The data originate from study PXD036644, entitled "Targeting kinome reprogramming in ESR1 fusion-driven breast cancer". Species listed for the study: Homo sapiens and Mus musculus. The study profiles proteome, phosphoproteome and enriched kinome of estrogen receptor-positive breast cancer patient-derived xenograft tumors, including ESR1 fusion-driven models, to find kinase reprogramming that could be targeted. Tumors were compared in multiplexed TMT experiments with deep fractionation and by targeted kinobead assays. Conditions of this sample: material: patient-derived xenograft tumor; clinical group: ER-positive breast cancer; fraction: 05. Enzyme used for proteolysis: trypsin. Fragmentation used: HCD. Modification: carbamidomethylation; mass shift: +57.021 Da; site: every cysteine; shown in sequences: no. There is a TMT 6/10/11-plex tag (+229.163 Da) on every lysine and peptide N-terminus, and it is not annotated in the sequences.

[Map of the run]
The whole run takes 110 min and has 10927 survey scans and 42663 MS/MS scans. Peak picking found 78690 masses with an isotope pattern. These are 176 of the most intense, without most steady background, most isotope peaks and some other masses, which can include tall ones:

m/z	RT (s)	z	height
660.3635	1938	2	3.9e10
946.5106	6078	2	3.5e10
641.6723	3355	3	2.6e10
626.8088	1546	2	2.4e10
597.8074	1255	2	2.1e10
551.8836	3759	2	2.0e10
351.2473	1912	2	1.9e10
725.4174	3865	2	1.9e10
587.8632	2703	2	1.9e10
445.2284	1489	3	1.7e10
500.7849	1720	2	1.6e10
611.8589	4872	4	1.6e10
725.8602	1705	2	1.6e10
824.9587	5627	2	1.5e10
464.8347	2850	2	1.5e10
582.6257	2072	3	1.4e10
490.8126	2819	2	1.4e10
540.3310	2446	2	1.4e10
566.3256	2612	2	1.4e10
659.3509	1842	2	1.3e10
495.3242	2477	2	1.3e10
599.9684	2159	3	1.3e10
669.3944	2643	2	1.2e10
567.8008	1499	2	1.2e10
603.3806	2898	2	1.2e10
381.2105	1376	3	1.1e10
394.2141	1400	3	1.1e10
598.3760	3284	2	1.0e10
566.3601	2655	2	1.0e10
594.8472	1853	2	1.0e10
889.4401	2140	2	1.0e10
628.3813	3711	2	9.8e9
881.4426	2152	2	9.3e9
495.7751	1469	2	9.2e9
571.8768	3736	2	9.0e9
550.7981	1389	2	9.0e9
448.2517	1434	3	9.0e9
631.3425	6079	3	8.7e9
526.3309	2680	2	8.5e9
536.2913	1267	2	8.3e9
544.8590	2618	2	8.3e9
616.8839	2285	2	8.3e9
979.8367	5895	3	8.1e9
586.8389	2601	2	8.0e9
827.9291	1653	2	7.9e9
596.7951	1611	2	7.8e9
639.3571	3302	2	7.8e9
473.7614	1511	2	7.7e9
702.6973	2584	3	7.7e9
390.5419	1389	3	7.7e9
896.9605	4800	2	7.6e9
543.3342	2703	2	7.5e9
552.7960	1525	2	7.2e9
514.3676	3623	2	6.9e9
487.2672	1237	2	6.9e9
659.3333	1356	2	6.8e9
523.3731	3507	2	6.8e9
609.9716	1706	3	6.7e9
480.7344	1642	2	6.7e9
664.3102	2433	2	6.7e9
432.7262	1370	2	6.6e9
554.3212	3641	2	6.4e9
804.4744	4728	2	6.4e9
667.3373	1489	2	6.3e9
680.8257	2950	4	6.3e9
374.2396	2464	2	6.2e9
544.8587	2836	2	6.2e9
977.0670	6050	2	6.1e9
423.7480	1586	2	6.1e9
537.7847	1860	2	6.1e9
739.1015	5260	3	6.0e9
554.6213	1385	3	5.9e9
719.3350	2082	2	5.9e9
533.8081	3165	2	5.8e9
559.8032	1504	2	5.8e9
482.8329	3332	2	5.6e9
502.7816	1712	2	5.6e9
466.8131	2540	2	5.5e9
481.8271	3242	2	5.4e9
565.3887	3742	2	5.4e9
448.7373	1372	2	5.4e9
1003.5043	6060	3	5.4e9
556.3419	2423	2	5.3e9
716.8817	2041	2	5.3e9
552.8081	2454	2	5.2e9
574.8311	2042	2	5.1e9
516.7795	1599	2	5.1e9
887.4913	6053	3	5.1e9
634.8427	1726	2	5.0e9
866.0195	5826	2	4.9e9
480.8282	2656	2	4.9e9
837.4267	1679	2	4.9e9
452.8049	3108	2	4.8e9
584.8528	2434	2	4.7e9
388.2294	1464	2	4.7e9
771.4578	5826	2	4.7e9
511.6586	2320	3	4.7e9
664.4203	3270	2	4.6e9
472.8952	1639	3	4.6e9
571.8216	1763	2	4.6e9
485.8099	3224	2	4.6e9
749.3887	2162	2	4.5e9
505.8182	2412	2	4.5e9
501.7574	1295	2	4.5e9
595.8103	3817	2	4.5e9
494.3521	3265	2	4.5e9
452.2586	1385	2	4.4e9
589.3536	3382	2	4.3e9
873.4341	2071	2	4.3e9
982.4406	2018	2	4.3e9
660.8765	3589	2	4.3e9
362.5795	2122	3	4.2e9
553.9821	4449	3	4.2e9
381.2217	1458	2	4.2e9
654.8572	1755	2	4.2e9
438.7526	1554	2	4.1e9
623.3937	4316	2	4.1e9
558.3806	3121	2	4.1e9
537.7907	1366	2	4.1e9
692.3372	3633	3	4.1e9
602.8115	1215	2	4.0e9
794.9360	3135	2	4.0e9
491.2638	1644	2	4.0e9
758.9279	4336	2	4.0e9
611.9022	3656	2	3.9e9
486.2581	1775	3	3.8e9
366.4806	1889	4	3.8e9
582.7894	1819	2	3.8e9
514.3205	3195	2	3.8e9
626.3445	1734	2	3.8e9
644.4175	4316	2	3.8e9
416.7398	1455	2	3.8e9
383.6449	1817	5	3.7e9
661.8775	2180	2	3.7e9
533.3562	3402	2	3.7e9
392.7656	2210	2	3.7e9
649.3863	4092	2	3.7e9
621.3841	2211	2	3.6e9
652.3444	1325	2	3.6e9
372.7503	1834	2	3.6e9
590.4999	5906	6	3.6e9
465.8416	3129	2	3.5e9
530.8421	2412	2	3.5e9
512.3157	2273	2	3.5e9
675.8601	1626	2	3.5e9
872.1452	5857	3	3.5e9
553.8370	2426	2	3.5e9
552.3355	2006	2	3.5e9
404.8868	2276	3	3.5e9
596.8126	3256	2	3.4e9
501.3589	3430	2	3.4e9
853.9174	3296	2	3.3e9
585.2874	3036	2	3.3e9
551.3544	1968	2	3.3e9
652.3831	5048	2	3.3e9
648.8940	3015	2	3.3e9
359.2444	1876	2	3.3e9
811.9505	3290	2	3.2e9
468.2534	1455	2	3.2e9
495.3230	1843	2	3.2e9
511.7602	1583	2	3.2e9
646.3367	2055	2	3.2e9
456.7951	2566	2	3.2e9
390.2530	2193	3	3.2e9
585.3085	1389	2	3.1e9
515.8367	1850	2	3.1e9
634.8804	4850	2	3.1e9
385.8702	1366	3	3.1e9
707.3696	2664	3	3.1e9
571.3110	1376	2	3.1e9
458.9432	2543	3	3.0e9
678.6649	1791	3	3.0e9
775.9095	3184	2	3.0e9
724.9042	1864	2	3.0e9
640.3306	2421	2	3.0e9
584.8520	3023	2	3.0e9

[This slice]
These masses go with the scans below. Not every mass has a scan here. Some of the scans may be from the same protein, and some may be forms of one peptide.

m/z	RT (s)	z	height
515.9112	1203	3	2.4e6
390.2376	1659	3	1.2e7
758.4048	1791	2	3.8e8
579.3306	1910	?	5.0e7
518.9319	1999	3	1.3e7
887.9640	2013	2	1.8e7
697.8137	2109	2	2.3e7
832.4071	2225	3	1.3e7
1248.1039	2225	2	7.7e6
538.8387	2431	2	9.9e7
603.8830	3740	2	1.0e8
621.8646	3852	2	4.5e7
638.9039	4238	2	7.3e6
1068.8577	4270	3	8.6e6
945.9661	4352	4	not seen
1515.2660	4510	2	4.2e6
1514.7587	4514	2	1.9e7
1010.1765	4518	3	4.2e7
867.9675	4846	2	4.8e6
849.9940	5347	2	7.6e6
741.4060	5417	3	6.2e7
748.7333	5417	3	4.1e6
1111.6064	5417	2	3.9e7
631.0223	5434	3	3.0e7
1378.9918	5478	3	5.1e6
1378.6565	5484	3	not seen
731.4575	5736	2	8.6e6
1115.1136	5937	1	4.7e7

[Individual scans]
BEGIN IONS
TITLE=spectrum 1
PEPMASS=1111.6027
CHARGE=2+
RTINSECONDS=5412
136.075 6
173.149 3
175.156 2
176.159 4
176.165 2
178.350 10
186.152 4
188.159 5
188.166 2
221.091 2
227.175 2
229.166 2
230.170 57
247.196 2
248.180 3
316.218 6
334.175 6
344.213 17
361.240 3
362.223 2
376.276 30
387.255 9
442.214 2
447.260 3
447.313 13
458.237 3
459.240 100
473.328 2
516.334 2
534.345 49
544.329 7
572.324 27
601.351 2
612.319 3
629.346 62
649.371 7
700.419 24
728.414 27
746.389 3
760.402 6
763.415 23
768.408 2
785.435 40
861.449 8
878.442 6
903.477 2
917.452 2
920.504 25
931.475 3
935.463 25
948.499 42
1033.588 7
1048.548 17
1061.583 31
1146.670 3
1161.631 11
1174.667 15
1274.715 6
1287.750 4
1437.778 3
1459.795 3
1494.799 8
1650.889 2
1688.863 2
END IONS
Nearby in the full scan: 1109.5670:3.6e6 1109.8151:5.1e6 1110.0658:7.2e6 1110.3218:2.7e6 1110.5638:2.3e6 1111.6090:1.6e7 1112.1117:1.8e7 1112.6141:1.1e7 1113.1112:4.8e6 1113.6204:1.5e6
Best candidate: NDLGVGYLLLGDNDSAK (firm)
Protein: Aspartyl/asparaginyl beta-hydroxylase (Asph, Q8BSY0, Mus musculus)
Peak identities:
- imm(Y), 136.075
- internal GY, 221.091
- internal LL, 227.175
- whole tag, 230.170
- a1, 316.218
- internal GYL, 334.175
- b1, 344.213
- y1, 376.276
- b2-NH3, 442.214
- internal GYLL, 447.260
- y2, 447.313
- b2, 459.240
- y3-H2O, 516.334
- y3, 534.345
- a3, 544.329
- b3, 572.324
- a4, 601.351
- b4-NH3, 612.319
- b4, 629.346
- y4, 649.371
- a5, 700.419
- b5, 728.414
- y5-NH3, 746.389
- y5, 763.415
- b6-NH3, 768.408
- b6, 785.435
- y6, 878.442
- y7-H2O, 917.452
- a7, 920.504
- b7-NH3, 931.475
- y7, 935.463
- b7, 948.499
- a8, 1033.588
- y8, 1048.548
- b8, 1061.583
- a9, 1146.670
- y9, 1161.631
- b9, 1174.667
- y10, 1274.715
- b10, 1287.750
- y11, 1437.778
- b12, 1459.795
- y12, 1494.799
- y14, 1650.889
- b14, 1688.863

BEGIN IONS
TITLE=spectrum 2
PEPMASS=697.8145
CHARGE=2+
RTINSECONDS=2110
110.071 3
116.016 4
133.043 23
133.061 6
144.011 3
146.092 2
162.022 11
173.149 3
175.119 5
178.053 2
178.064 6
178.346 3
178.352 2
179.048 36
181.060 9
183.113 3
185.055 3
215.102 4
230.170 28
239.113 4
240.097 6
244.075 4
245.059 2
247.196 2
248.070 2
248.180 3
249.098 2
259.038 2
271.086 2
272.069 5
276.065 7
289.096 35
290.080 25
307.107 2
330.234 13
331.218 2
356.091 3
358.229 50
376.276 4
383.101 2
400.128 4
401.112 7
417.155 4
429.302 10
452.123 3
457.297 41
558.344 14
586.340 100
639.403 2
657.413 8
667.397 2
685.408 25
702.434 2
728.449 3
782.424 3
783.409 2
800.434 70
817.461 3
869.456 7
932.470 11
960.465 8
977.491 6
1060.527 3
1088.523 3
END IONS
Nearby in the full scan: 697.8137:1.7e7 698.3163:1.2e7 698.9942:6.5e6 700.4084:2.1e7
Best candidate: QVEVDCQQC (firm)
Protein: Ras-related protein Rap-1A (RAP1A, P62834)
Peak identities:
- imm(C(cam)), 133.043
- y1, 179.048
- internal VD, 215.102
- whole tag, 230.170
- internal DC-CO, 248.070
- internal DC, 276.065
- y2-H2O, 289.096
- y2-NH3, 290.080
- y2, 307.107
- a1, 330.234
- b1, 358.229
- y3-H2O, 417.155
- a2, 429.302
- b2, 457.297
- a3, 558.344
- b3, 586.340
- a4, 657.413
- b4-H2O, 667.397
- b4, 685.408
- b5-H2O, 782.424
- b5-NH3, 783.409
- b5, 800.434
- a6, 932.470
- b6, 960.465
- a7, 1060.527
- b7, 1088.523

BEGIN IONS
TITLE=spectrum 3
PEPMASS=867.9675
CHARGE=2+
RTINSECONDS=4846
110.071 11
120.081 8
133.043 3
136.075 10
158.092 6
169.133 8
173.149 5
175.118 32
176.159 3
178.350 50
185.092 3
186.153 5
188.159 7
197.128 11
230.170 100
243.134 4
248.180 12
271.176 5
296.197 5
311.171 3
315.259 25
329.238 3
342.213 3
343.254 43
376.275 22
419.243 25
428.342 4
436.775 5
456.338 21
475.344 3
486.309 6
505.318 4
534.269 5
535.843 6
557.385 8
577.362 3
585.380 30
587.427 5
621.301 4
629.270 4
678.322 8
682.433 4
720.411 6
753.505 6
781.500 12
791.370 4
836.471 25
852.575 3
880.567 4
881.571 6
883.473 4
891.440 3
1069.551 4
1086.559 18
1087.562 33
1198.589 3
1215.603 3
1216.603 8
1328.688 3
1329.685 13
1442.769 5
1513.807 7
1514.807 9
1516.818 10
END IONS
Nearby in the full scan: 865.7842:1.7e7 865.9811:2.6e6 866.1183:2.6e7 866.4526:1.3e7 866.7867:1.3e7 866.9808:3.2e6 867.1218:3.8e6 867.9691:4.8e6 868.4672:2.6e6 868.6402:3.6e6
Best candidate: LLEPVVSM(+15.99)SDMLR (firm)
Protein: Vacuolar protein sorting-associated protein 4B (VPS4B, O75351)
Peak identities:
- y1-NH3, 158.092
- y1, 175.118
- whole tag, 230.170
- y2-NH3, 271.176
- internal PVV, 296.197
- a1, 315.259
- b1, 343.254
- y3, 419.243
- a2, 428.342
- b2, 456.338
- y4, 534.269
- a3, 557.385
- b3, 585.380
- y5, 621.301
- b4, 682.433
- a5, 753.505
- b5, 781.500
- y7-CH4SO, 791.370
- a6, 852.575
- b6, 880.567
- y10-CH4SO, 1086.559
- y11-CH4SO, 1215.603
- y12-CH4SO, 1328.688

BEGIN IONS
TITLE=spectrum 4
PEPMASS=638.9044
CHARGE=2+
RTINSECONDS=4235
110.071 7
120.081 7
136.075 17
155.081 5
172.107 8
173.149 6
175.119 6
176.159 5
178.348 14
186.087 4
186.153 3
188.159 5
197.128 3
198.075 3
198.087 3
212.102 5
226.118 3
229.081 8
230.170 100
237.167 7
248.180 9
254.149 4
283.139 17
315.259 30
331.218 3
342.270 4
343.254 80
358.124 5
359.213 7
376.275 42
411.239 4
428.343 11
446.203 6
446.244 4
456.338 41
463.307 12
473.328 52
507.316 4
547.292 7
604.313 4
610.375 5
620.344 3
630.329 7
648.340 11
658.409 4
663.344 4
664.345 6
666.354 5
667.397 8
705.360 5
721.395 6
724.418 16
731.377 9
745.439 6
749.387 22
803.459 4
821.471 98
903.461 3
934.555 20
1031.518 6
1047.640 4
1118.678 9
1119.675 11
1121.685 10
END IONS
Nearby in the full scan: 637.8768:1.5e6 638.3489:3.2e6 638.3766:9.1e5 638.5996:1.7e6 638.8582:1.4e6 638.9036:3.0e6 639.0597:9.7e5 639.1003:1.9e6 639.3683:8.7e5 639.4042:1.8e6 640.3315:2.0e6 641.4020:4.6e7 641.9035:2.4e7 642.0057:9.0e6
Best candidate: LLPGGFSK (firm)
Protein: Diacylglycerol kinase theta (DGKQ, P52824)
Peak identities:
- imm(F), 120.081
- internal PG, 155.081
- internal PGG, 212.102
- whole tag, 230.170
- a1, 315.259
- b1, 343.254
- y1, 376.275
- y6²⁺, 411.239
- a2, 428.343
- internal PGGFS, 446.203
- b2, 456.338
- y2, 463.307
- y3, 610.375
- y4, 667.397
- y5, 724.418
- y6-H2O, 803.459
- y6, 821.471
- y7, 934.555

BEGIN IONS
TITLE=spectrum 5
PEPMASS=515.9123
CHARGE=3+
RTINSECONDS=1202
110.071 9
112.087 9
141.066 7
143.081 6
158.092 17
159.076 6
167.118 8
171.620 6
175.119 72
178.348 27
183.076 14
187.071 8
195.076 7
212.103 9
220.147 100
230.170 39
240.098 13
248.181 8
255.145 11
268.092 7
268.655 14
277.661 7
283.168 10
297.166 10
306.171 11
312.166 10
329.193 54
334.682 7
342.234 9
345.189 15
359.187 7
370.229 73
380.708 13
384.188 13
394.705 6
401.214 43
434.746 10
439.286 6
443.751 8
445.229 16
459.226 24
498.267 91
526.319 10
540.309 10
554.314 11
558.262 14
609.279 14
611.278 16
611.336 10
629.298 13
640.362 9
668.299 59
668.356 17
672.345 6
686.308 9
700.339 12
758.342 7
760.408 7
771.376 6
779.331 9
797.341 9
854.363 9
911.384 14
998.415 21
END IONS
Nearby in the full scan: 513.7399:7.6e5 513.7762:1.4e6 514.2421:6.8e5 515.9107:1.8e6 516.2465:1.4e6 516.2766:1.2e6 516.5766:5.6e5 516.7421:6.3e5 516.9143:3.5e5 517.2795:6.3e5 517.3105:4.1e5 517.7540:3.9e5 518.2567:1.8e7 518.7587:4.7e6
Best candidate: RGGGCAEAGGDGPR (good)
Protein: Zinc finger protein 316 (ZNF316, A6NFI3)
Peak identities:
- imm(R-NH3), 112.087
- y1-NH3, 158.092
- y1, 175.119
- whole tag, 230.170
- y2-NH3, 255.145
- y3-NH3, 312.166
- y3, 329.193
- b5²⁺, 359.187
- b6²⁺, 394.705
- b7²⁺, 459.226
- b4-NH3, 540.309
- y6, 558.262
- b11²⁺, 609.279
- y7, 629.298
- b5-NH3, 700.339
- y8, 758.342
- b6-NH3, 771.376

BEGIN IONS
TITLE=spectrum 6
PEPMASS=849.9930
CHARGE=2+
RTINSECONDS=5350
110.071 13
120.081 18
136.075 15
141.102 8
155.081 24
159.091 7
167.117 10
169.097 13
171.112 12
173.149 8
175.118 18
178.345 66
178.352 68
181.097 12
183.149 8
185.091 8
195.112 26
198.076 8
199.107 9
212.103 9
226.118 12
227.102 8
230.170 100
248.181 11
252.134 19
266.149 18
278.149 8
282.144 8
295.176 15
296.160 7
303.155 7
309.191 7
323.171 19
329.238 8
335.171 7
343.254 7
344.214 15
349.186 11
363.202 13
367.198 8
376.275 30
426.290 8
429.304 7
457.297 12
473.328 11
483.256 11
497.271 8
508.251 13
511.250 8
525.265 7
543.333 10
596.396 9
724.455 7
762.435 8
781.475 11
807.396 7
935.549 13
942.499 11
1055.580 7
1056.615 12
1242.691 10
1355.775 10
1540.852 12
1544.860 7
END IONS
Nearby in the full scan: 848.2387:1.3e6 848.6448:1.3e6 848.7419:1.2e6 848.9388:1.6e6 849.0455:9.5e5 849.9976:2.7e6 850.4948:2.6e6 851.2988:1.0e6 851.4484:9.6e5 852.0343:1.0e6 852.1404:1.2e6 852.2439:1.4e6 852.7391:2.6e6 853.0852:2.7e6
Best candidate: NLWGGQGLLGVSIR (good)
Protein: Golgi reassembly-stacking protein 2 (Gorasp2, Q99JX3, Mus musculus)
Peak identities:
- imm(W), 159.091
- y1, 175.118
- whole tag, 230.170
- b1, 344.214
- a2, 429.304
- b2, 457.297
- b7, 942.499
- b8, 1055.580
- y11, 1056.615
- y12, 1242.691
- y13, 1355.775

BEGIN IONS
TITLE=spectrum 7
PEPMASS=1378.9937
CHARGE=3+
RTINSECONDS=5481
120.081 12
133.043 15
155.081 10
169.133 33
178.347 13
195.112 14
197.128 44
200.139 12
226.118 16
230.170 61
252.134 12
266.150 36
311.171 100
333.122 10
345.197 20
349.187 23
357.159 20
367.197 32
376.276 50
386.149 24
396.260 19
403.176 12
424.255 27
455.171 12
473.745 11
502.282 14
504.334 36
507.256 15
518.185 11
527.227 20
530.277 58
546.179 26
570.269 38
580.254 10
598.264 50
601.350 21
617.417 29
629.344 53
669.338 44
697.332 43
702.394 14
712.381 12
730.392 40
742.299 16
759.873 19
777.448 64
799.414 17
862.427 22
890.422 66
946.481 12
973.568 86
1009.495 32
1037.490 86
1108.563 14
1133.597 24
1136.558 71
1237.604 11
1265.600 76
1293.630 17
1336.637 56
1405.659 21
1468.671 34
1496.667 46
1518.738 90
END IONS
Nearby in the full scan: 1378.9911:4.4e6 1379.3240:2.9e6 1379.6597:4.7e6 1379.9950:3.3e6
Best candidate: DGQVTCFVEACPPATCAVPVNIPGACCPVCLQK via the M+1 peak (fair) / DGQVTCFVEACPPATCAVPVN(+0.98)IPGACCPVCLQK (speculative)
Deamidation and a 13C precursor both add about 1 Da.
Protein: Peroxidasin homolog (PXDN, Q92626)
Peak identities, assuming the first:
- imm(F), 120.081
- imm(C(cam)), 133.043
- internal PG, 155.081
- internal VP-CO, 169.133
- internal PP, 195.112
- internal VP, 197.128
- internal PGA, 226.118
- whole tag, 230.170
- internal PPA, 266.150
- internal PVN, 311.171
- internal ATC, 333.122
- b1, 345.197
- internal CPV, 357.159
- internal PPAT, 367.197
- y1, 376.276
- internal PGAC, 386.149
- internal PVNI, 424.255
- a3, 502.282
- y2, 504.334
- internal PPATC, 527.227
- b3, 530.277
- internal PGACC, 546.179
- internal PPATCA, 598.264
- a4, 601.350
- y3, 617.417
- b4, 629.344
- a5, 702.394
- b5-H2O, 712.381
- b5, 730.392
- y11²⁺, 759.873
- y4, 777.448
- a6, 862.427
- b6, 890.422
- y6, 973.568
- a7, 1009.495
- b7, 1037.490
- a8, 1108.563
- y7, 1133.597
- b8, 1136.558
- a9, 1237.604
- b9, 1265.600
- y8, 1293.630
- b10, 1336.637
- a11, 1468.671
- b11, 1496.667
- y11, 1518.738

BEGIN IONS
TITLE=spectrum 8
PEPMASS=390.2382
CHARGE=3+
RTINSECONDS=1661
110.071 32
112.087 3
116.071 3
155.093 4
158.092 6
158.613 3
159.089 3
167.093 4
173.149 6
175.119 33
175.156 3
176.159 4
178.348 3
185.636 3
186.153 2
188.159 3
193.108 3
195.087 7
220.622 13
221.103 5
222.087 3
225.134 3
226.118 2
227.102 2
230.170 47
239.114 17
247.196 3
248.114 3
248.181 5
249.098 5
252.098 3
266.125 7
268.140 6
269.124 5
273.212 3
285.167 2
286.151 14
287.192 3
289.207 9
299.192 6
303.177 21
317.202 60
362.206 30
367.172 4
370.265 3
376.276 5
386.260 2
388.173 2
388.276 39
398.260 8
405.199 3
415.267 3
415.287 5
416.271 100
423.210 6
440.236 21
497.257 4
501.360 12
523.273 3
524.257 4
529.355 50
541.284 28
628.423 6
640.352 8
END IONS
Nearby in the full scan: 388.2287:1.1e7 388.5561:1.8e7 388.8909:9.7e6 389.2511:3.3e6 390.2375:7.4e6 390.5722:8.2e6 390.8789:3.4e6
Best candidate: SVLVTHQR (good)
Protein: Zinc finger protein 316 (ZNF316, A6NFI3) (or a close relative)
Peak identities:
- imm(H), 110.071
- imm(R-NH3), 112.087
- y1-NH3, 158.092
- y1, 175.119
- y3²⁺, 220.622
- internal TH-H2O, 221.103
- whole tag, 230.170
- internal TH, 239.114
- internal HQ, 266.125
- y2-H2O, 285.167
- y2-NH3, 286.151
- a1, 289.207
- y2, 303.177
- b1, 317.202
- internal THQ, 367.172
- a2, 388.276
- b2-H2O, 398.260
- b2, 416.271
- y3-NH3, 423.210
- y3, 440.236
- a3, 501.360
- y4-H2O, 523.273
- y4-NH3, 524.257
- b3, 529.355
- y4, 541.284
- b4, 628.423
- y5, 640.352

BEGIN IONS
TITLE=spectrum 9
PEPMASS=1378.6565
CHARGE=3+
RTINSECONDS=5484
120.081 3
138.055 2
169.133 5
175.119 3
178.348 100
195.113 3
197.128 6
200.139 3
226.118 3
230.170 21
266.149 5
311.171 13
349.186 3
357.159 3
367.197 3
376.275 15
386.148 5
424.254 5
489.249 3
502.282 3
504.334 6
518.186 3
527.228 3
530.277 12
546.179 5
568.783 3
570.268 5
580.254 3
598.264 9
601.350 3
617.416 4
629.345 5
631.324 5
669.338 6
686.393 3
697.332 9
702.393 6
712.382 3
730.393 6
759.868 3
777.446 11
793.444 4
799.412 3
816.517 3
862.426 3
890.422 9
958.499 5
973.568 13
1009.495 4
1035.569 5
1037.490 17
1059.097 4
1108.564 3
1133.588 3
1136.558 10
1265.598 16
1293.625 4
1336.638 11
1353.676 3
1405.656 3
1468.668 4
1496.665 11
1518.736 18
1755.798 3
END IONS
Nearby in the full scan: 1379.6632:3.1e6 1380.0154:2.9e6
Best candidate: DGQVTCFVEACPPATCAVPVNIPGACCPVCLQK (firm)
Protein: Peroxidasin homolog (PXDN, Q92626)
Peak identities:
- imm(F), 120.081
- internal PGA, 226.118
- whole tag, 230.170
- internal PPA, 266.149
- internal PVN, 311.171
- internal CPV, 357.159
- internal PPAT, 367.197
- y1, 376.275
- internal PGAC, 386.148
- internal PVNI, 424.254
- a3, 502.282
- y2, 504.334
- internal PPATC, 527.228
- b3, 530.277
- internal PGACC, 546.179
- internal PPATCA, 598.264
- a4, 601.350
- y3, 617.416
- b4, 629.345
- a5, 702.393
- b5-H2O, 712.382
- b5, 730.393
- y11²⁺, 759.868
- y4, 777.446
- a6, 862.426
- b6, 890.422
- y6, 973.568
- a7, 1009.495
- b7, 1037.490
- a8, 1108.564
- y7, 1133.588
- b8, 1136.558
- b9, 1265.598
- y8, 1293.625
- b10, 1336.638
- a11, 1468.668
- b11, 1496.665
- y11, 1518.736

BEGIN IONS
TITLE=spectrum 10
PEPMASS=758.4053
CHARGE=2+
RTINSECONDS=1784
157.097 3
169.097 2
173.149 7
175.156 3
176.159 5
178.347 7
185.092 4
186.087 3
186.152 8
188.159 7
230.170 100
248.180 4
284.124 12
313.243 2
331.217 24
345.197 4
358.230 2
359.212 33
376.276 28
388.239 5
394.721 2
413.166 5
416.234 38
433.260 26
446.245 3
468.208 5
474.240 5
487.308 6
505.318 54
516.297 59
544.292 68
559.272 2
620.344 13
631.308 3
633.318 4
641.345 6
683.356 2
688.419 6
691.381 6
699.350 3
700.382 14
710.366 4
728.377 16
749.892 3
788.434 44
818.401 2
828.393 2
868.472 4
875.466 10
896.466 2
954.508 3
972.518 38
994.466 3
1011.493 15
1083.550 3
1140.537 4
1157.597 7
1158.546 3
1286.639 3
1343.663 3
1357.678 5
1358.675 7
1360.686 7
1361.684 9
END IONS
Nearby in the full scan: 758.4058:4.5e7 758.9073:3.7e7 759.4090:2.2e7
Best candidate: EGQPSPADEK (firm)
Protein: Vacuolar protein sorting-associated protein 4B (VPS4B, O75351)
Peak identities:
- internal PS-CO, 157.097
- internal PA, 169.097
- internal PS, 185.092
- internal GQ, 186.087
- whole tag, 230.170
- internal PAD, 284.124
- a1, 331.217
- b1, 359.212
- y1, 376.276
- a2, 388.239
- y5²⁺, 394.721
- internal PADE, 413.166
- b2, 416.234
- internal PSPAD, 468.208
- y2-H2O, 487.308
- y2, 505.318
- a3, 516.297
- b3, 544.292
- y3, 620.344
- b4, 641.345
- y4, 691.381
- a5, 700.382
- b5-H2O, 710.366
- b5, 728.377
- p-NH3²⁺, 749.892
- y5, 788.434
- a7, 868.472
- y6, 875.466
- b7, 896.466
- y7-H2O, 954.508
- y7, 972.518
- b8-NH3, 994.466
- b8, 1011.493
- y8-NH3, 1083.550
- b9, 1140.537
- y9, 1157.597

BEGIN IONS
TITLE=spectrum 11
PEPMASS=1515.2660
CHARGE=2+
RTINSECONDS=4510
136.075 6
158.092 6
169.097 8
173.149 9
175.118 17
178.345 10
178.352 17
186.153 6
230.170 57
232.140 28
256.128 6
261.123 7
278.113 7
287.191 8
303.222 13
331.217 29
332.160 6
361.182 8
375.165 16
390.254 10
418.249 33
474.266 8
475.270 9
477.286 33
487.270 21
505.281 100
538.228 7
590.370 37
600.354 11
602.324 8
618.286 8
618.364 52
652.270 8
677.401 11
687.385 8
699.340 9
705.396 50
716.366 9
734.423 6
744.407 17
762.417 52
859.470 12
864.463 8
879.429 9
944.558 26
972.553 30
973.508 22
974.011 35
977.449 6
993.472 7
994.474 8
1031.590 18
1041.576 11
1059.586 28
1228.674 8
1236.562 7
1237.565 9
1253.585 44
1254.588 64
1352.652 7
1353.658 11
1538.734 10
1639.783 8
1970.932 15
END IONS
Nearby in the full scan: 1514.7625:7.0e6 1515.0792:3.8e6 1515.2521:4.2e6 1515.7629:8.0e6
Best candidate: TSSISGPLSPAYTGQVPYNYNQLEGR via the M+1 peak (fair) / TSSISGPLSPAYTGQ(+0.98)VPYNYNQLEGR (speculative)
Deamidation and a 13C precursor both add about 1 Da.
Protein: Isoform 2 of Spectrin beta chain, non-erythrocytic 1 (SPTBN1, Q01082-3) (or a close relative)
Peak identities, assuming the first:
- imm(Y), 136.075
- y1-NH3, 158.092
- internal PA, 169.097
- y1, 175.118
- whole tag, 230.170
- y2, 232.140
- internal SPA, 256.128
- internal PY, 261.123
- internal YN, 278.113
- a1, 303.222
- b1, 331.217
- internal PAY, 332.160
- y3, 361.182
- internal PYN, 375.165
- a2, 390.254
- b2, 418.249
- y4, 474.266
- a3, 477.286
- b3-H2O, 487.270
- b3, 505.281
- internal PYNY, 538.228
- a4, 590.370
- b4-H2O, 600.354
- y5, 602.324
- internal PAYTGQ, 618.286
- b4, 618.364
- internal PYNYN, 652.270
- a5, 677.401
- b5-H2O, 687.385
- y6-NH3, 699.340
- b5, 705.396
- y6, 716.366
- a6, 734.423
- b6-H2O, 744.407
- b6, 762.417
- b7, 859.470
- y7, 879.429
- a8, 944.558
- b8, 972.553
- y8, 993.472
- y8 iso1, 994.474
- a9, 1031.590
- b9-H2O, 1041.576
- b9, 1059.586
- y10-NH3, 1236.562
- y10-NH3 iso1, 1237.565
- y10, 1253.585
- y10 iso1, 1254.588
- y11, 1352.652
- y11 iso1, 1353.658

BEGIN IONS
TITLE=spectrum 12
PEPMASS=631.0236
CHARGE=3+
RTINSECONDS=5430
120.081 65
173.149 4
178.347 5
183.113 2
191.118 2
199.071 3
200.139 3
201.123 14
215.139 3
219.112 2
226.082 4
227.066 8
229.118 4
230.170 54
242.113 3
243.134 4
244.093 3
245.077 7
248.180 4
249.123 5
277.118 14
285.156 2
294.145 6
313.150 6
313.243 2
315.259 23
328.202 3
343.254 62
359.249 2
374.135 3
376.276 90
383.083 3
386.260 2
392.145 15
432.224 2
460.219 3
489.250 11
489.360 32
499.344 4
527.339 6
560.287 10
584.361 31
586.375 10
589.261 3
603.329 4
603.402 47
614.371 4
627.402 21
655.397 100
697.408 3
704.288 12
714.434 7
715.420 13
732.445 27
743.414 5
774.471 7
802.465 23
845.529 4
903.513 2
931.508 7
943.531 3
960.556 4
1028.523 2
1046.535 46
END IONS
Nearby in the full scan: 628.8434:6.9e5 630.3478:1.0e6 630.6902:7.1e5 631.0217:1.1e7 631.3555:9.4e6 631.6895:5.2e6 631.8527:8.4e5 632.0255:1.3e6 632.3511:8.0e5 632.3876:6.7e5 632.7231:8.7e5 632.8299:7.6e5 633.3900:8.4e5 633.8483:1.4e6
Best candidate: IPSGAFEDLENLK (firm)
Protein: Peroxidasin homolog (PXDN, Q92626)
Peak identities:
- imm(F), 120.081
- internal AF-CO, 191.118
- internal DL-CO, 201.123
- internal LE-CO, 215.139
- internal AF, 219.112
- internal EN-H2O, 226.082
- internal ED-H2O, 227.066
- internal DL, 229.118
- whole tag, 230.170
- internal PSG, 242.113
- internal LE, 243.134
- internal EN, 244.093
- internal ED, 245.077
- internal FE-CO, 249.123
- internal FE, 277.118
- internal PSGA, 313.150
- a1, 315.259
- b1, 343.254
- y1-NH3, 359.249
- internal FED-H2O, 374.135
- y1, 376.276
- internal FED, 392.145
- internal PSGAF, 460.219
- y2, 489.360
- a3, 499.344
- b3, 527.339
- b4, 584.361
- y3-NH3, 586.375
- internal PSGAFE, 589.261
- y3, 603.402
- a5, 627.402
- b5, 655.397
- y4-H2O, 714.434
- y4-NH3, 715.420
- y4, 732.445
- a6, 774.471
- b6, 802.465
- y5, 845.529
- a7, 903.513
- b7, 931.508
- y6-NH3, 943.531
- y6, 960.556
- b8-H2O, 1028.523
- b8, 1046.535

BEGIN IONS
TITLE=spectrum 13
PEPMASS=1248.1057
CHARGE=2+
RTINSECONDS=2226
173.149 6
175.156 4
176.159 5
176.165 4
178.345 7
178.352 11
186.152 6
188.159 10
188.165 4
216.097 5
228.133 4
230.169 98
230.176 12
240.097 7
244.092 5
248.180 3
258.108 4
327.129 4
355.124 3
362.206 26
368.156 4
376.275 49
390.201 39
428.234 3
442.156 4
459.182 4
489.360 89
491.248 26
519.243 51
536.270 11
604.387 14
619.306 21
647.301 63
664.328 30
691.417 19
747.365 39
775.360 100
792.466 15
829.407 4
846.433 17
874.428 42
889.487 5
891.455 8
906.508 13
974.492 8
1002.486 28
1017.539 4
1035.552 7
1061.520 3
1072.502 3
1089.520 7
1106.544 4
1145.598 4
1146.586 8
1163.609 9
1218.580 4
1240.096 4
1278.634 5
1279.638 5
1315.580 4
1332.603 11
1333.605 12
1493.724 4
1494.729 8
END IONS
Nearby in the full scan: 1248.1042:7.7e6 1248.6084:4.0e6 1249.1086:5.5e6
Best candidate: CEQQVQSQDQENTSDLK (firm)
Protein: Leucine-rich repeat flightless-interacting protein 1 (Lrrfip1, Q3UZ39, Mus musculus)
Peak identities:
- internal QS, 216.097
- internal QV, 228.133
- whole tag, 230.169
- internal EQ-H2O, 240.097
- internal QD, 244.092
- internal EQ, 258.108
- a1, 362.206
- y1, 376.275
- b1, 390.201
- internal QSQD, 459.182
- y2, 489.360
- a2, 491.248
- b2, 519.243
- y3, 604.387
- a3, 619.306
- b3, 647.301
- y4, 691.417
- y11²⁺, 747.365
- b4, 775.360
- y5, 792.466
- a5, 846.433
- b5, 874.428
- y6-NH3, 889.487
- y6, 906.508
- a6, 974.492
- b6, 1002.486
- y7-H2O, 1017.539
- y7, 1035.552
- a7, 1061.520
- b7-NH3, 1072.502
- b7, 1089.520
- y8-H2O, 1145.598
- y8-NH3, 1146.586
- y8, 1163.609
- y9, 1278.634
- y9 iso1, 1279.638
- b9-NH3, 1315.580
- b9, 1332.603
- b9 iso1, 1333.605
- y11, 1493.724

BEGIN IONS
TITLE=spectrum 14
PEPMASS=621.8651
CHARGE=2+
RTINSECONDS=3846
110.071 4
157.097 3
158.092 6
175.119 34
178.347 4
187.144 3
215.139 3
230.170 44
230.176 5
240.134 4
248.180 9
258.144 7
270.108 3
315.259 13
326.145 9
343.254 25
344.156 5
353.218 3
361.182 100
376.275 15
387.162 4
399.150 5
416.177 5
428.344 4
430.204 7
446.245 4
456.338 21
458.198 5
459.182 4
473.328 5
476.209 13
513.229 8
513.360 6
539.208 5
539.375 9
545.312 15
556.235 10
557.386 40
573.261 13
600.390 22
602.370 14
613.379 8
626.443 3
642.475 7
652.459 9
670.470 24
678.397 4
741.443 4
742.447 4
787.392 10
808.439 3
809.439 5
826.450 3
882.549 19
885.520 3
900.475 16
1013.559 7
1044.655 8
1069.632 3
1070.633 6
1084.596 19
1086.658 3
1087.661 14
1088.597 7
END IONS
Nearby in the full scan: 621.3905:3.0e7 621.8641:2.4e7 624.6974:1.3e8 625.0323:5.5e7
Best candidate: IIALQNGER (fair)
Protein: Class E basic helix-loop-helix protein 41 (BHLHE41, Q9C0J9), if the peptide is right
Peak identities:
- y1-NH3, 158.092
- y1, 175.119
- whole tag, 230.170
- a1, 315.259
- b1, 343.254
- y3-NH3, 344.156
- y3, 361.182
- a2, 428.344
- b2, 456.338
- y4-NH3, 458.198
- y7, 787.392
- b6, 882.549
- y8, 900.475

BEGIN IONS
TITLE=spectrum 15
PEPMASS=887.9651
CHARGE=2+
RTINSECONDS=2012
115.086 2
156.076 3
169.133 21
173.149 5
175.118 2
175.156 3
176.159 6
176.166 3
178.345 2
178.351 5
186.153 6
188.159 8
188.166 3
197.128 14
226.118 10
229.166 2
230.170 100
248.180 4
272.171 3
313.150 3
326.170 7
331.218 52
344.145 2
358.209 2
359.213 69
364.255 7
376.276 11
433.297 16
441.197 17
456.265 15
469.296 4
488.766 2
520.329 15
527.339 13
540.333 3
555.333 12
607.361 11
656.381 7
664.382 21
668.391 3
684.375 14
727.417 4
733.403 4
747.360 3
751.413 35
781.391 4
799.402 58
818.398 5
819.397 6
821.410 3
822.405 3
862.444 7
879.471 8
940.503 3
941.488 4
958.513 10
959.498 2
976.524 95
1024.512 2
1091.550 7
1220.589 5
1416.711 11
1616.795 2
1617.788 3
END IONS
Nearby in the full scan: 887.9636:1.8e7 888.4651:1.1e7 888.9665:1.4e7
Best candidate: EPVEDPQSGSSGK (firm)
Protein: Leucine-rich repeat flightless-interacting protein 1 (Lrrfip1, Q3UZ39, Mus musculus)
Peak identities:
- internal PV-CO, 169.133
- internal PV, 197.128
- internal PQ, 226.118
- whole tag, 230.170
- internal PQS, 313.150
- internal PVE, 326.170
- a1, 331.218
- internal VED, 344.145
- b1, 359.213
- y1, 376.276
- y2, 433.297
- internal PVED, 441.197
- b2, 456.265
- y8²⁺, 488.766
- y3, 520.329
- a3, 527.339
- b3, 555.333
- y4, 607.361
- a4, 656.381
- y5, 664.382
- b4, 684.375
- y6-H2O, 733.403
- y6, 751.413
- b5-H2O, 781.391
- b5, 799.402
- y7-NH3, 862.444
- y7, 879.471
- y8-H2O, 958.513
- y8-NH3, 959.498
- y8, 976.524
- b7, 1024.512
- y9, 1091.550
- y10, 1220.589
- y12, 1416.711

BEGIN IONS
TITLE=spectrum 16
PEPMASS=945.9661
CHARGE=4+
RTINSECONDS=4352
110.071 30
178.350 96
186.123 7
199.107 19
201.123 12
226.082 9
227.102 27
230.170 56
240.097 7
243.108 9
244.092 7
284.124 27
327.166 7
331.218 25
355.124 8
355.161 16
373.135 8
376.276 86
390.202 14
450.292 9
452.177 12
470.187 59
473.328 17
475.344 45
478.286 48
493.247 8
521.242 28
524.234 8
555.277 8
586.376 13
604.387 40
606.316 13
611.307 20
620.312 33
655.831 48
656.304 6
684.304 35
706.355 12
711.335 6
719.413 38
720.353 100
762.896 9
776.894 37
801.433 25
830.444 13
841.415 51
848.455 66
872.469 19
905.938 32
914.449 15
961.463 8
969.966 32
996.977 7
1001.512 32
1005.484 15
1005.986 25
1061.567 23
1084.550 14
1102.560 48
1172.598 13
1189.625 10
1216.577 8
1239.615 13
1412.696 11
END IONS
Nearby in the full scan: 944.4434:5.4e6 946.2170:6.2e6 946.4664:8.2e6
Best candidate: TFPPEAETHAELEEQAPEGADIQNVEDEVK (firm)
Protein: a variant or close relative of Aspartyl/asparaginyl beta-hydroxylase (Asph, Q8BSY0, Mus musculus)
Peak identities:
- imm(H), 110.071
- internal PE-CO, 199.107
- internal PE, 227.102
- whole tag, 230.170
- internal QN, 243.108
- internal GAD, 244.092
- internal PEG, 284.124
- b1, 331.218
- internal APEG, 355.161
- internal EGAD, 373.135
- y1, 376.276
- a2, 450.292
- internal PEGAD, 470.187
- y2, 475.344
- b2, 478.286
- internal PPEAE, 524.234
- y3-H2O, 586.376
- y3, 604.387
- b9-H2O²⁺, 611.307
- b9²⁺, 620.312
- b10²⁺, 655.831
- y4, 719.413
- b11²⁺, 720.353
- b12²⁺, 776.894
- b5, 801.433
- y5-H2O, 830.444
- b13²⁺, 841.415
- y5, 848.455
- b6, 872.469
- b14²⁺, 905.938
- b15²⁺, 969.966
- b16-NH3²⁺, 996.977
- b7, 1001.512
- b16²⁺, 1005.484
- b16²⁺ iso1, 1005.986
- y7, 1061.567
- b8-H2O, 1084.550
- b8, 1102.560
- y8-NH3, 1172.598
- y8, 1189.625
- b9, 1239.615

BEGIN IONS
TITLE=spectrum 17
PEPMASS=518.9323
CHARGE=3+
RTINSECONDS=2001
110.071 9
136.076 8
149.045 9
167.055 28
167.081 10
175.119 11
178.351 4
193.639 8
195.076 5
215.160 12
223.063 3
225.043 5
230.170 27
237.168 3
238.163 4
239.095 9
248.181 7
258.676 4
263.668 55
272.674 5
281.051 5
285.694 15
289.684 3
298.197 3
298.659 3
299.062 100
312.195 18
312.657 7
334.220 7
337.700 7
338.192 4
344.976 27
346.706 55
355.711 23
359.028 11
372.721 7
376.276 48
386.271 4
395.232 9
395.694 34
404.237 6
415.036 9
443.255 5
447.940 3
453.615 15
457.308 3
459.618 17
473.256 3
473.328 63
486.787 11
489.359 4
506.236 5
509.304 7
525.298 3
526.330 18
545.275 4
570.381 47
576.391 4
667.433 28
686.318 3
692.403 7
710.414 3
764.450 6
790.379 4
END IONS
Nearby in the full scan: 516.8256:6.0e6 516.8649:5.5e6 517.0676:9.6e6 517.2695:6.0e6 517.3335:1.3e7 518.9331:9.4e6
Best candidate: no peptide assigned

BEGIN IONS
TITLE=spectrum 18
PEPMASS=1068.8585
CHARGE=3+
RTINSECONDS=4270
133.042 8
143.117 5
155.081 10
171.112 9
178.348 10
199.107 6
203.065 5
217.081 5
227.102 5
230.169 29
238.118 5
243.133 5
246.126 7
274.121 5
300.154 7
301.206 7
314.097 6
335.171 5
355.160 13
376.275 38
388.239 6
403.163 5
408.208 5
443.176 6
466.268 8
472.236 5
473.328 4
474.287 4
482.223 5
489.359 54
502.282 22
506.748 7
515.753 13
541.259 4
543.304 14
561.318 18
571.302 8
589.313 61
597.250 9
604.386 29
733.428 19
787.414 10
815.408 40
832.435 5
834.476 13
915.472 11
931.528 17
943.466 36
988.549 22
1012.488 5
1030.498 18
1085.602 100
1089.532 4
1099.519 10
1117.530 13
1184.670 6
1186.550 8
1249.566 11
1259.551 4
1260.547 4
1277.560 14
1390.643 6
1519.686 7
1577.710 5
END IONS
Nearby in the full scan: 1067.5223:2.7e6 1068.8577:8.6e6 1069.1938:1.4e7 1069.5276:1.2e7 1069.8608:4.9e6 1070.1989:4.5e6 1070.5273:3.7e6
Best candidate: ASNSPEQSSCLEGLDSEVPGPTEDLK (firm)
Protein: Leucine-rich repeat flightless-interacting protein 1 (Lrrfip1, Q3UZ39, Mus musculus)
Peak identities:
- imm(C(cam)), 133.042
- internal GL-CO, 143.117
- internal PG, 155.081
- internal GL, 171.112
- internal PT, 199.107
- internal DS, 203.065
- internal SE, 217.081
- internal PE, 227.102
- whole tag, 230.169
- internal LE, 243.133
- internal CL-CO, 246.126
- internal CL, 274.121
- internal LEG, 300.154
- b1, 301.206
- internal PEQ, 355.160
- y1, 376.275
- b2, 388.239
- internal CLE, 403.163
- internal PTED, 443.176
- y6²⁺, 466.268
- a3, 474.287
- internal PGPTE, 482.223
- y2, 489.359
- b3, 502.282
- y8²⁺, 543.304
- a4, 561.318
- b4-H2O, 571.302
- b4, 589.313
- internal PGPTED, 597.250
- y3, 604.386
- y4, 733.428
- a6, 787.414
- b6, 815.408
- y5, 834.476
- a7, 915.472
- y6, 931.528
- b7, 943.466
- y7, 988.549
- b8-H2O, 1012.488
- b8, 1030.498
- y8, 1085.602
- a9, 1089.532
- b9-H2O, 1099.519
- b9, 1117.530
- y9, 1184.670
- a10, 1249.566
- b10-H2O, 1259.551
- b10-H2O iso1, 1260.547
- b10, 1277.560
- b11, 1390.643
- b12, 1519.686

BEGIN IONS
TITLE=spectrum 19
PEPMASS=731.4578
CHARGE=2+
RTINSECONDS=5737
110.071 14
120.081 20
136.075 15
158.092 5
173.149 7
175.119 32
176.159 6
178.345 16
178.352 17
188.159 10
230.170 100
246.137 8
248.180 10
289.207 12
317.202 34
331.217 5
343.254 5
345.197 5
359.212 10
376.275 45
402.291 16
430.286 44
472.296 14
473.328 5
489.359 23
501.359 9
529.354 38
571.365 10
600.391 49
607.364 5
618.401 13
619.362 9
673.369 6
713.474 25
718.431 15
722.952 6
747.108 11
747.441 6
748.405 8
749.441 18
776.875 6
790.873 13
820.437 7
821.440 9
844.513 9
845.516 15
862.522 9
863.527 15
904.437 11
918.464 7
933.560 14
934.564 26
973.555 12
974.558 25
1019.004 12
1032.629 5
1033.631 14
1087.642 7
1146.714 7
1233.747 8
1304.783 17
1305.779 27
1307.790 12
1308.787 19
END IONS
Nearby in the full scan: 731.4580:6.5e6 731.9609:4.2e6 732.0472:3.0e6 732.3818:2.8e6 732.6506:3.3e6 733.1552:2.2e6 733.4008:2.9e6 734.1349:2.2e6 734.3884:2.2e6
Best candidate: SLVALMELK (firm)
Protein: Calpain-13 (CAPN13, Q6MZZ7)
Peak identities:
- whole tag, 230.170
- a1, 289.207
- b1, 317.202
- y1, 376.275
- a2, 402.291
- b2, 430.286
- y2, 489.359
- a3, 501.359
- b3, 529.354
- b4, 600.391
- y3, 618.401
- b5, 713.474
- y4, 749.441
- b6, 844.513
- y5, 862.522
- y6, 933.560
- b7, 973.555
- y7, 1032.629

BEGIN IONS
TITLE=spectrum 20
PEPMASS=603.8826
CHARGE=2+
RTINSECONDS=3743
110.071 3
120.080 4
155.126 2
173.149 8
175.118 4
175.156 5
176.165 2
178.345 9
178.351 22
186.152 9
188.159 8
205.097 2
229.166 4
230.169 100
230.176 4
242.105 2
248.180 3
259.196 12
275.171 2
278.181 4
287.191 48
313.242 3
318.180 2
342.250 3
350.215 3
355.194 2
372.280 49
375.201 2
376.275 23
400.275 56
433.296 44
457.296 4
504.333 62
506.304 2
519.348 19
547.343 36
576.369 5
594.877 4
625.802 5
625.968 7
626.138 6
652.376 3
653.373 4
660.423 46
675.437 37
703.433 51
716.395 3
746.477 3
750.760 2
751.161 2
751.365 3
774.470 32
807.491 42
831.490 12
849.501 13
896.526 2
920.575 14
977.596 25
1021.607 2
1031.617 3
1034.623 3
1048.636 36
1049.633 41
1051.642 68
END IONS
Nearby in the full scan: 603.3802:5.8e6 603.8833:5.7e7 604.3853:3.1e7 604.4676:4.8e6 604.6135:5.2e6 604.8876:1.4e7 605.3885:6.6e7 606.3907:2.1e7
Best candidate: GLFGVAGK (firm)
Protein: Peroxidasin homolog (PXDN, Q92626)
Peak identities:
- imm(F), 120.080
- internal FG, 205.097
- whole tag, 230.169
- a1, 259.196
- b1, 287.191
- internal LFG, 318.180
- a2, 372.280
- internal FGVA, 375.201
- y1, 376.275
- b2, 400.275
- y2, 433.296
- y3, 504.333
- a3, 519.348
- b3, 547.343
- p-H2O²⁺, 594.877
- y5, 660.423
- a5, 675.437
- b5, 703.433
- a6, 746.477
- b6, 774.470
- y6, 807.491
- b7, 831.490
- y7, 920.575

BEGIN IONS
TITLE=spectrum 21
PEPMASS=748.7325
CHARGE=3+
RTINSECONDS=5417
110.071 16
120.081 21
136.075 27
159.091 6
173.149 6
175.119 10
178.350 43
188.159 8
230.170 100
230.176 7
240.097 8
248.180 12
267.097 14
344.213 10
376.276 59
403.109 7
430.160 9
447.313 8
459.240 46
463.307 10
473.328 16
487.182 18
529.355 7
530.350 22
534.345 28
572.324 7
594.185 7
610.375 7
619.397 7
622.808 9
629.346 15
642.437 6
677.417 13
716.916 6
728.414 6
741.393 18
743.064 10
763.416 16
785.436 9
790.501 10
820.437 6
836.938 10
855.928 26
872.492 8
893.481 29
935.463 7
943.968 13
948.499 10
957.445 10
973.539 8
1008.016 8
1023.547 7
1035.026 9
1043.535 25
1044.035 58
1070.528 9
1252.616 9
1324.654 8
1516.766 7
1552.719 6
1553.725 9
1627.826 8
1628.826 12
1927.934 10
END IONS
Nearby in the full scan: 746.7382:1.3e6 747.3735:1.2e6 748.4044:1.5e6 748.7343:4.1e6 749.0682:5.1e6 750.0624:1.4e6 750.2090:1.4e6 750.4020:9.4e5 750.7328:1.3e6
Relative to scan 1, this peptide measures about 21.98 Da heavier. The peaks in common include that scan's b4, b5, b6, b7, y1, y2, y3 and y5. Moved by the same mass: scan 1's y7 to 957.445, y8 to 1070.528.
Best candidate: NDLGVGYLLLGDNDSAK, carrying a sodium ion in place of a proton (+21.982 Da) at an undetermined site (good)
Protein: Aspartyl/asparaginyl beta-hydroxylase (Asph, Q8BSY0, Mus musculus)
Peak identities:
- imm(Y), 136.075
- whole tag, 230.170
- b1, 344.213
- y1, 376.276
- y2, 447.313
- b2, 459.240
- y3, 534.345
- b3, 572.324
- b4, 629.346
- b5, 728.414
- p-NH3³⁺, 743.064
- y5, 763.416
- b6, 785.436
- y14²⁺, 836.938
- y15²⁺, 893.481
- b7, 948.499
- y7, 957.445
- y8, 1070.528

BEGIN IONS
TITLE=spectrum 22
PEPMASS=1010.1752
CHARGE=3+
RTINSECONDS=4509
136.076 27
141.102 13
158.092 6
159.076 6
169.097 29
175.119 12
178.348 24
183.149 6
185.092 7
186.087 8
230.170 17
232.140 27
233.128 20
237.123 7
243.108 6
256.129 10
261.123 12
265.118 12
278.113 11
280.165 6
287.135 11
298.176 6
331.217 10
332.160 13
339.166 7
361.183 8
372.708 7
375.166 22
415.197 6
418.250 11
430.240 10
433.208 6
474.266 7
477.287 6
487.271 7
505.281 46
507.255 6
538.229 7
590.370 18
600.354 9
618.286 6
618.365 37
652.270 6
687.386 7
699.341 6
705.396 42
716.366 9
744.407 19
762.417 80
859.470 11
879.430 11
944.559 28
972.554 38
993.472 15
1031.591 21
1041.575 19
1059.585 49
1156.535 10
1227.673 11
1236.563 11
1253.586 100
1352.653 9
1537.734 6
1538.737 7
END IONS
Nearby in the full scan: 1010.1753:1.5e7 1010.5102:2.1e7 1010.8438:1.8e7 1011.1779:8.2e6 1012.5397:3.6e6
Best candidate: TSSISGPLSPAYTGQVPYNYNQLEGR (firm)
Protein: Isoform 2 of Spectrin beta chain, non-erythrocytic 1 (SPTBN1, Q01082-3) (or a close relative)
Peak identities:
- imm(Y), 136.076
- internal PA-CO, 141.102
- y1-NH3, 158.092
- internal TG, 159.076
- internal PA, 169.097
- y1, 175.119
- internal SP, 185.092
- internal GQ, 186.087
- whole tag, 230.170
- y2, 232.140
- internal PY-CO, 233.128
- internal YT-CO, 237.123
- internal NQ, 243.108
- internal SPA, 256.129
- internal PY, 261.123
- internal YT, 265.118
- internal YN, 278.113
- internal PLS-H2O, 280.165
- internal TGQ, 287.135
- internal PLS, 298.176
- b1, 331.217
- internal PAY, 332.160
- y3, 361.183
- internal PYN, 375.166
- b2, 418.250
- internal PAYT, 433.208
- y4, 474.266
- a3, 477.287
- b3-H2O, 487.271
- b3, 505.281
- internal PYNY, 538.229
- a4, 590.370
- b4-H2O, 600.354
- y10-H2O²⁺, 618.286
- b4, 618.365
- internal PYNYN, 652.270
- b5-H2O, 687.386
- y6-NH3, 699.341
- b5, 705.396
- y6, 716.366
- b6-H2O, 744.407
- b6, 762.417
- b7, 859.470
- y7, 879.430
- a8, 944.559
- b8, 972.554
- y8, 993.472
- a9, 1031.591
- b9-H2O, 1041.575
- b9, 1059.585
- y9, 1156.535
- b11, 1227.673
- y10-NH3, 1236.563
- y10, 1253.586
- y11, 1352.653
- y13, 1537.734
- y13 iso1, 1538.737

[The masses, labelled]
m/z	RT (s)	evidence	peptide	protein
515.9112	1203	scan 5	RGGGCAEAGGDGPR	ZNF316
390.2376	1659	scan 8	SVLVTHQR	ZNF316 (or a close relative)
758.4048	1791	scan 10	EGQPSPADEK	VPS4B
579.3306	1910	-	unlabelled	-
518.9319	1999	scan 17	unlabelled	-
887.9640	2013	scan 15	EPVEDPQSGSSGK	Lrrfip1
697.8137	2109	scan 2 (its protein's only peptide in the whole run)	QVEVDCQQC	RAP1A (rests on one peptide)
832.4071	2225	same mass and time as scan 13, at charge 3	CEQQVQSQDQENTSDLK	Lrrfip1
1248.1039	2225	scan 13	CEQQVQSQDQENTSDLK	Lrrfip1
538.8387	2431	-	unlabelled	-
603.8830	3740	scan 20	GLFGVAGK	PXDN
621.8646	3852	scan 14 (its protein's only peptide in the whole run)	IIALQNGER (uncertain)	BHLHE41, if the peptide is right (rests on one peptide)
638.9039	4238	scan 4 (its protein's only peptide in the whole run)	LLPGGFSK	DGKQ (rests on one peptide)
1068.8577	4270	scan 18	ASNSPEQSSCLEGLDSEVPGPTEDLK	Lrrfip1
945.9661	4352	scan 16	TFPPEAETHAELEEQAPEGADIQNVEDEVK	a variant or close relative of Asph
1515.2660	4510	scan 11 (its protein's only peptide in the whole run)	TSSISGPLSPAYTGQVPYNYNQLEGR via the M+1 peak (uncertain)	SPTBN1 (or a close relative) (rests on one peptide)
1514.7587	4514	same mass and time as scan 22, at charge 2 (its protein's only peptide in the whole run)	TSSISGPLSPAYTGQVPYNYNQLEGR	SPTBN1 (or a close relative) (rests on one peptide)
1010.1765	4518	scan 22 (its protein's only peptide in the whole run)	TSSISGPLSPAYTGQVPYNYNQLEGR	SPTBN1 (or a close relative) (rests on one peptide)
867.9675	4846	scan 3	LLEPVVSM(+15.99)SDMLR	VPS4B
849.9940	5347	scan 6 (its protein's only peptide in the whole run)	NLWGGQGLLGVSIR	Gorasp2 (rests on one peptide)
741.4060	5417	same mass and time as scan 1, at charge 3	NDLGVGYLLLGDNDSAK	Asph
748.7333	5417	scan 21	NDLGVGYLLLGDNDSAK with a sodium ion in place of a proton (+21.982 Da) (unlocalised)	Asph
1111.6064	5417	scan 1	NDLGVGYLLLGDNDSAK	Asph
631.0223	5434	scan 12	IPSGAFEDLENLK	PXDN
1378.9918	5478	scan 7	DGQVTCFVEACPPATCAVPVNIPGACCPVCLQK via the M+1 peak (uncertain)	PXDN
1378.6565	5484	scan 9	DGQVTCFVEACPPATCAVPVNIPGACCPVCLQK	PXDN
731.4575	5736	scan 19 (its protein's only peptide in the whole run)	SLVALMELK	CAPN13 (rests on one peptide)
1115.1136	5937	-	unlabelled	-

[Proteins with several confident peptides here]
- Scans 1, 16 and 21: 2 peptides of Aspartyl/asparaginyl beta-hydroxylase (Asph, Q8BSY0, Mus musculus) or of its close relatives.
- Scans 3 and 10: 2 peptides of Vacuolar protein sorting-associated protein 4B (VPS4B, O75351). These scans cover residues 89-98 and 404-416 of its 444 residues.
- Scans 5 and 8: 2 peptides of Zinc finger protein 316 (ZNF316, A6NFI3). These scans cover residues 505-518 and 900-907 of its 1004 residues. 1 of the peptides could also come from a close relative.
- Scans 7, 9, 12 and 20: 3 peptides of Peroxidasin homolog (PXDN, Q92626). These scans cover residues 101-113, 1120-1127 and 1441-1473 of its 1479 residues.
- Scans 13, 15 and 18: 3 peptides of Leucine-rich repeat flightless-interacting protein 1 (Lrrfip1, Q3UZ39, Mus musculus). These scans cover residues 311-327, 345-370 and 616-628 of its 729 residues.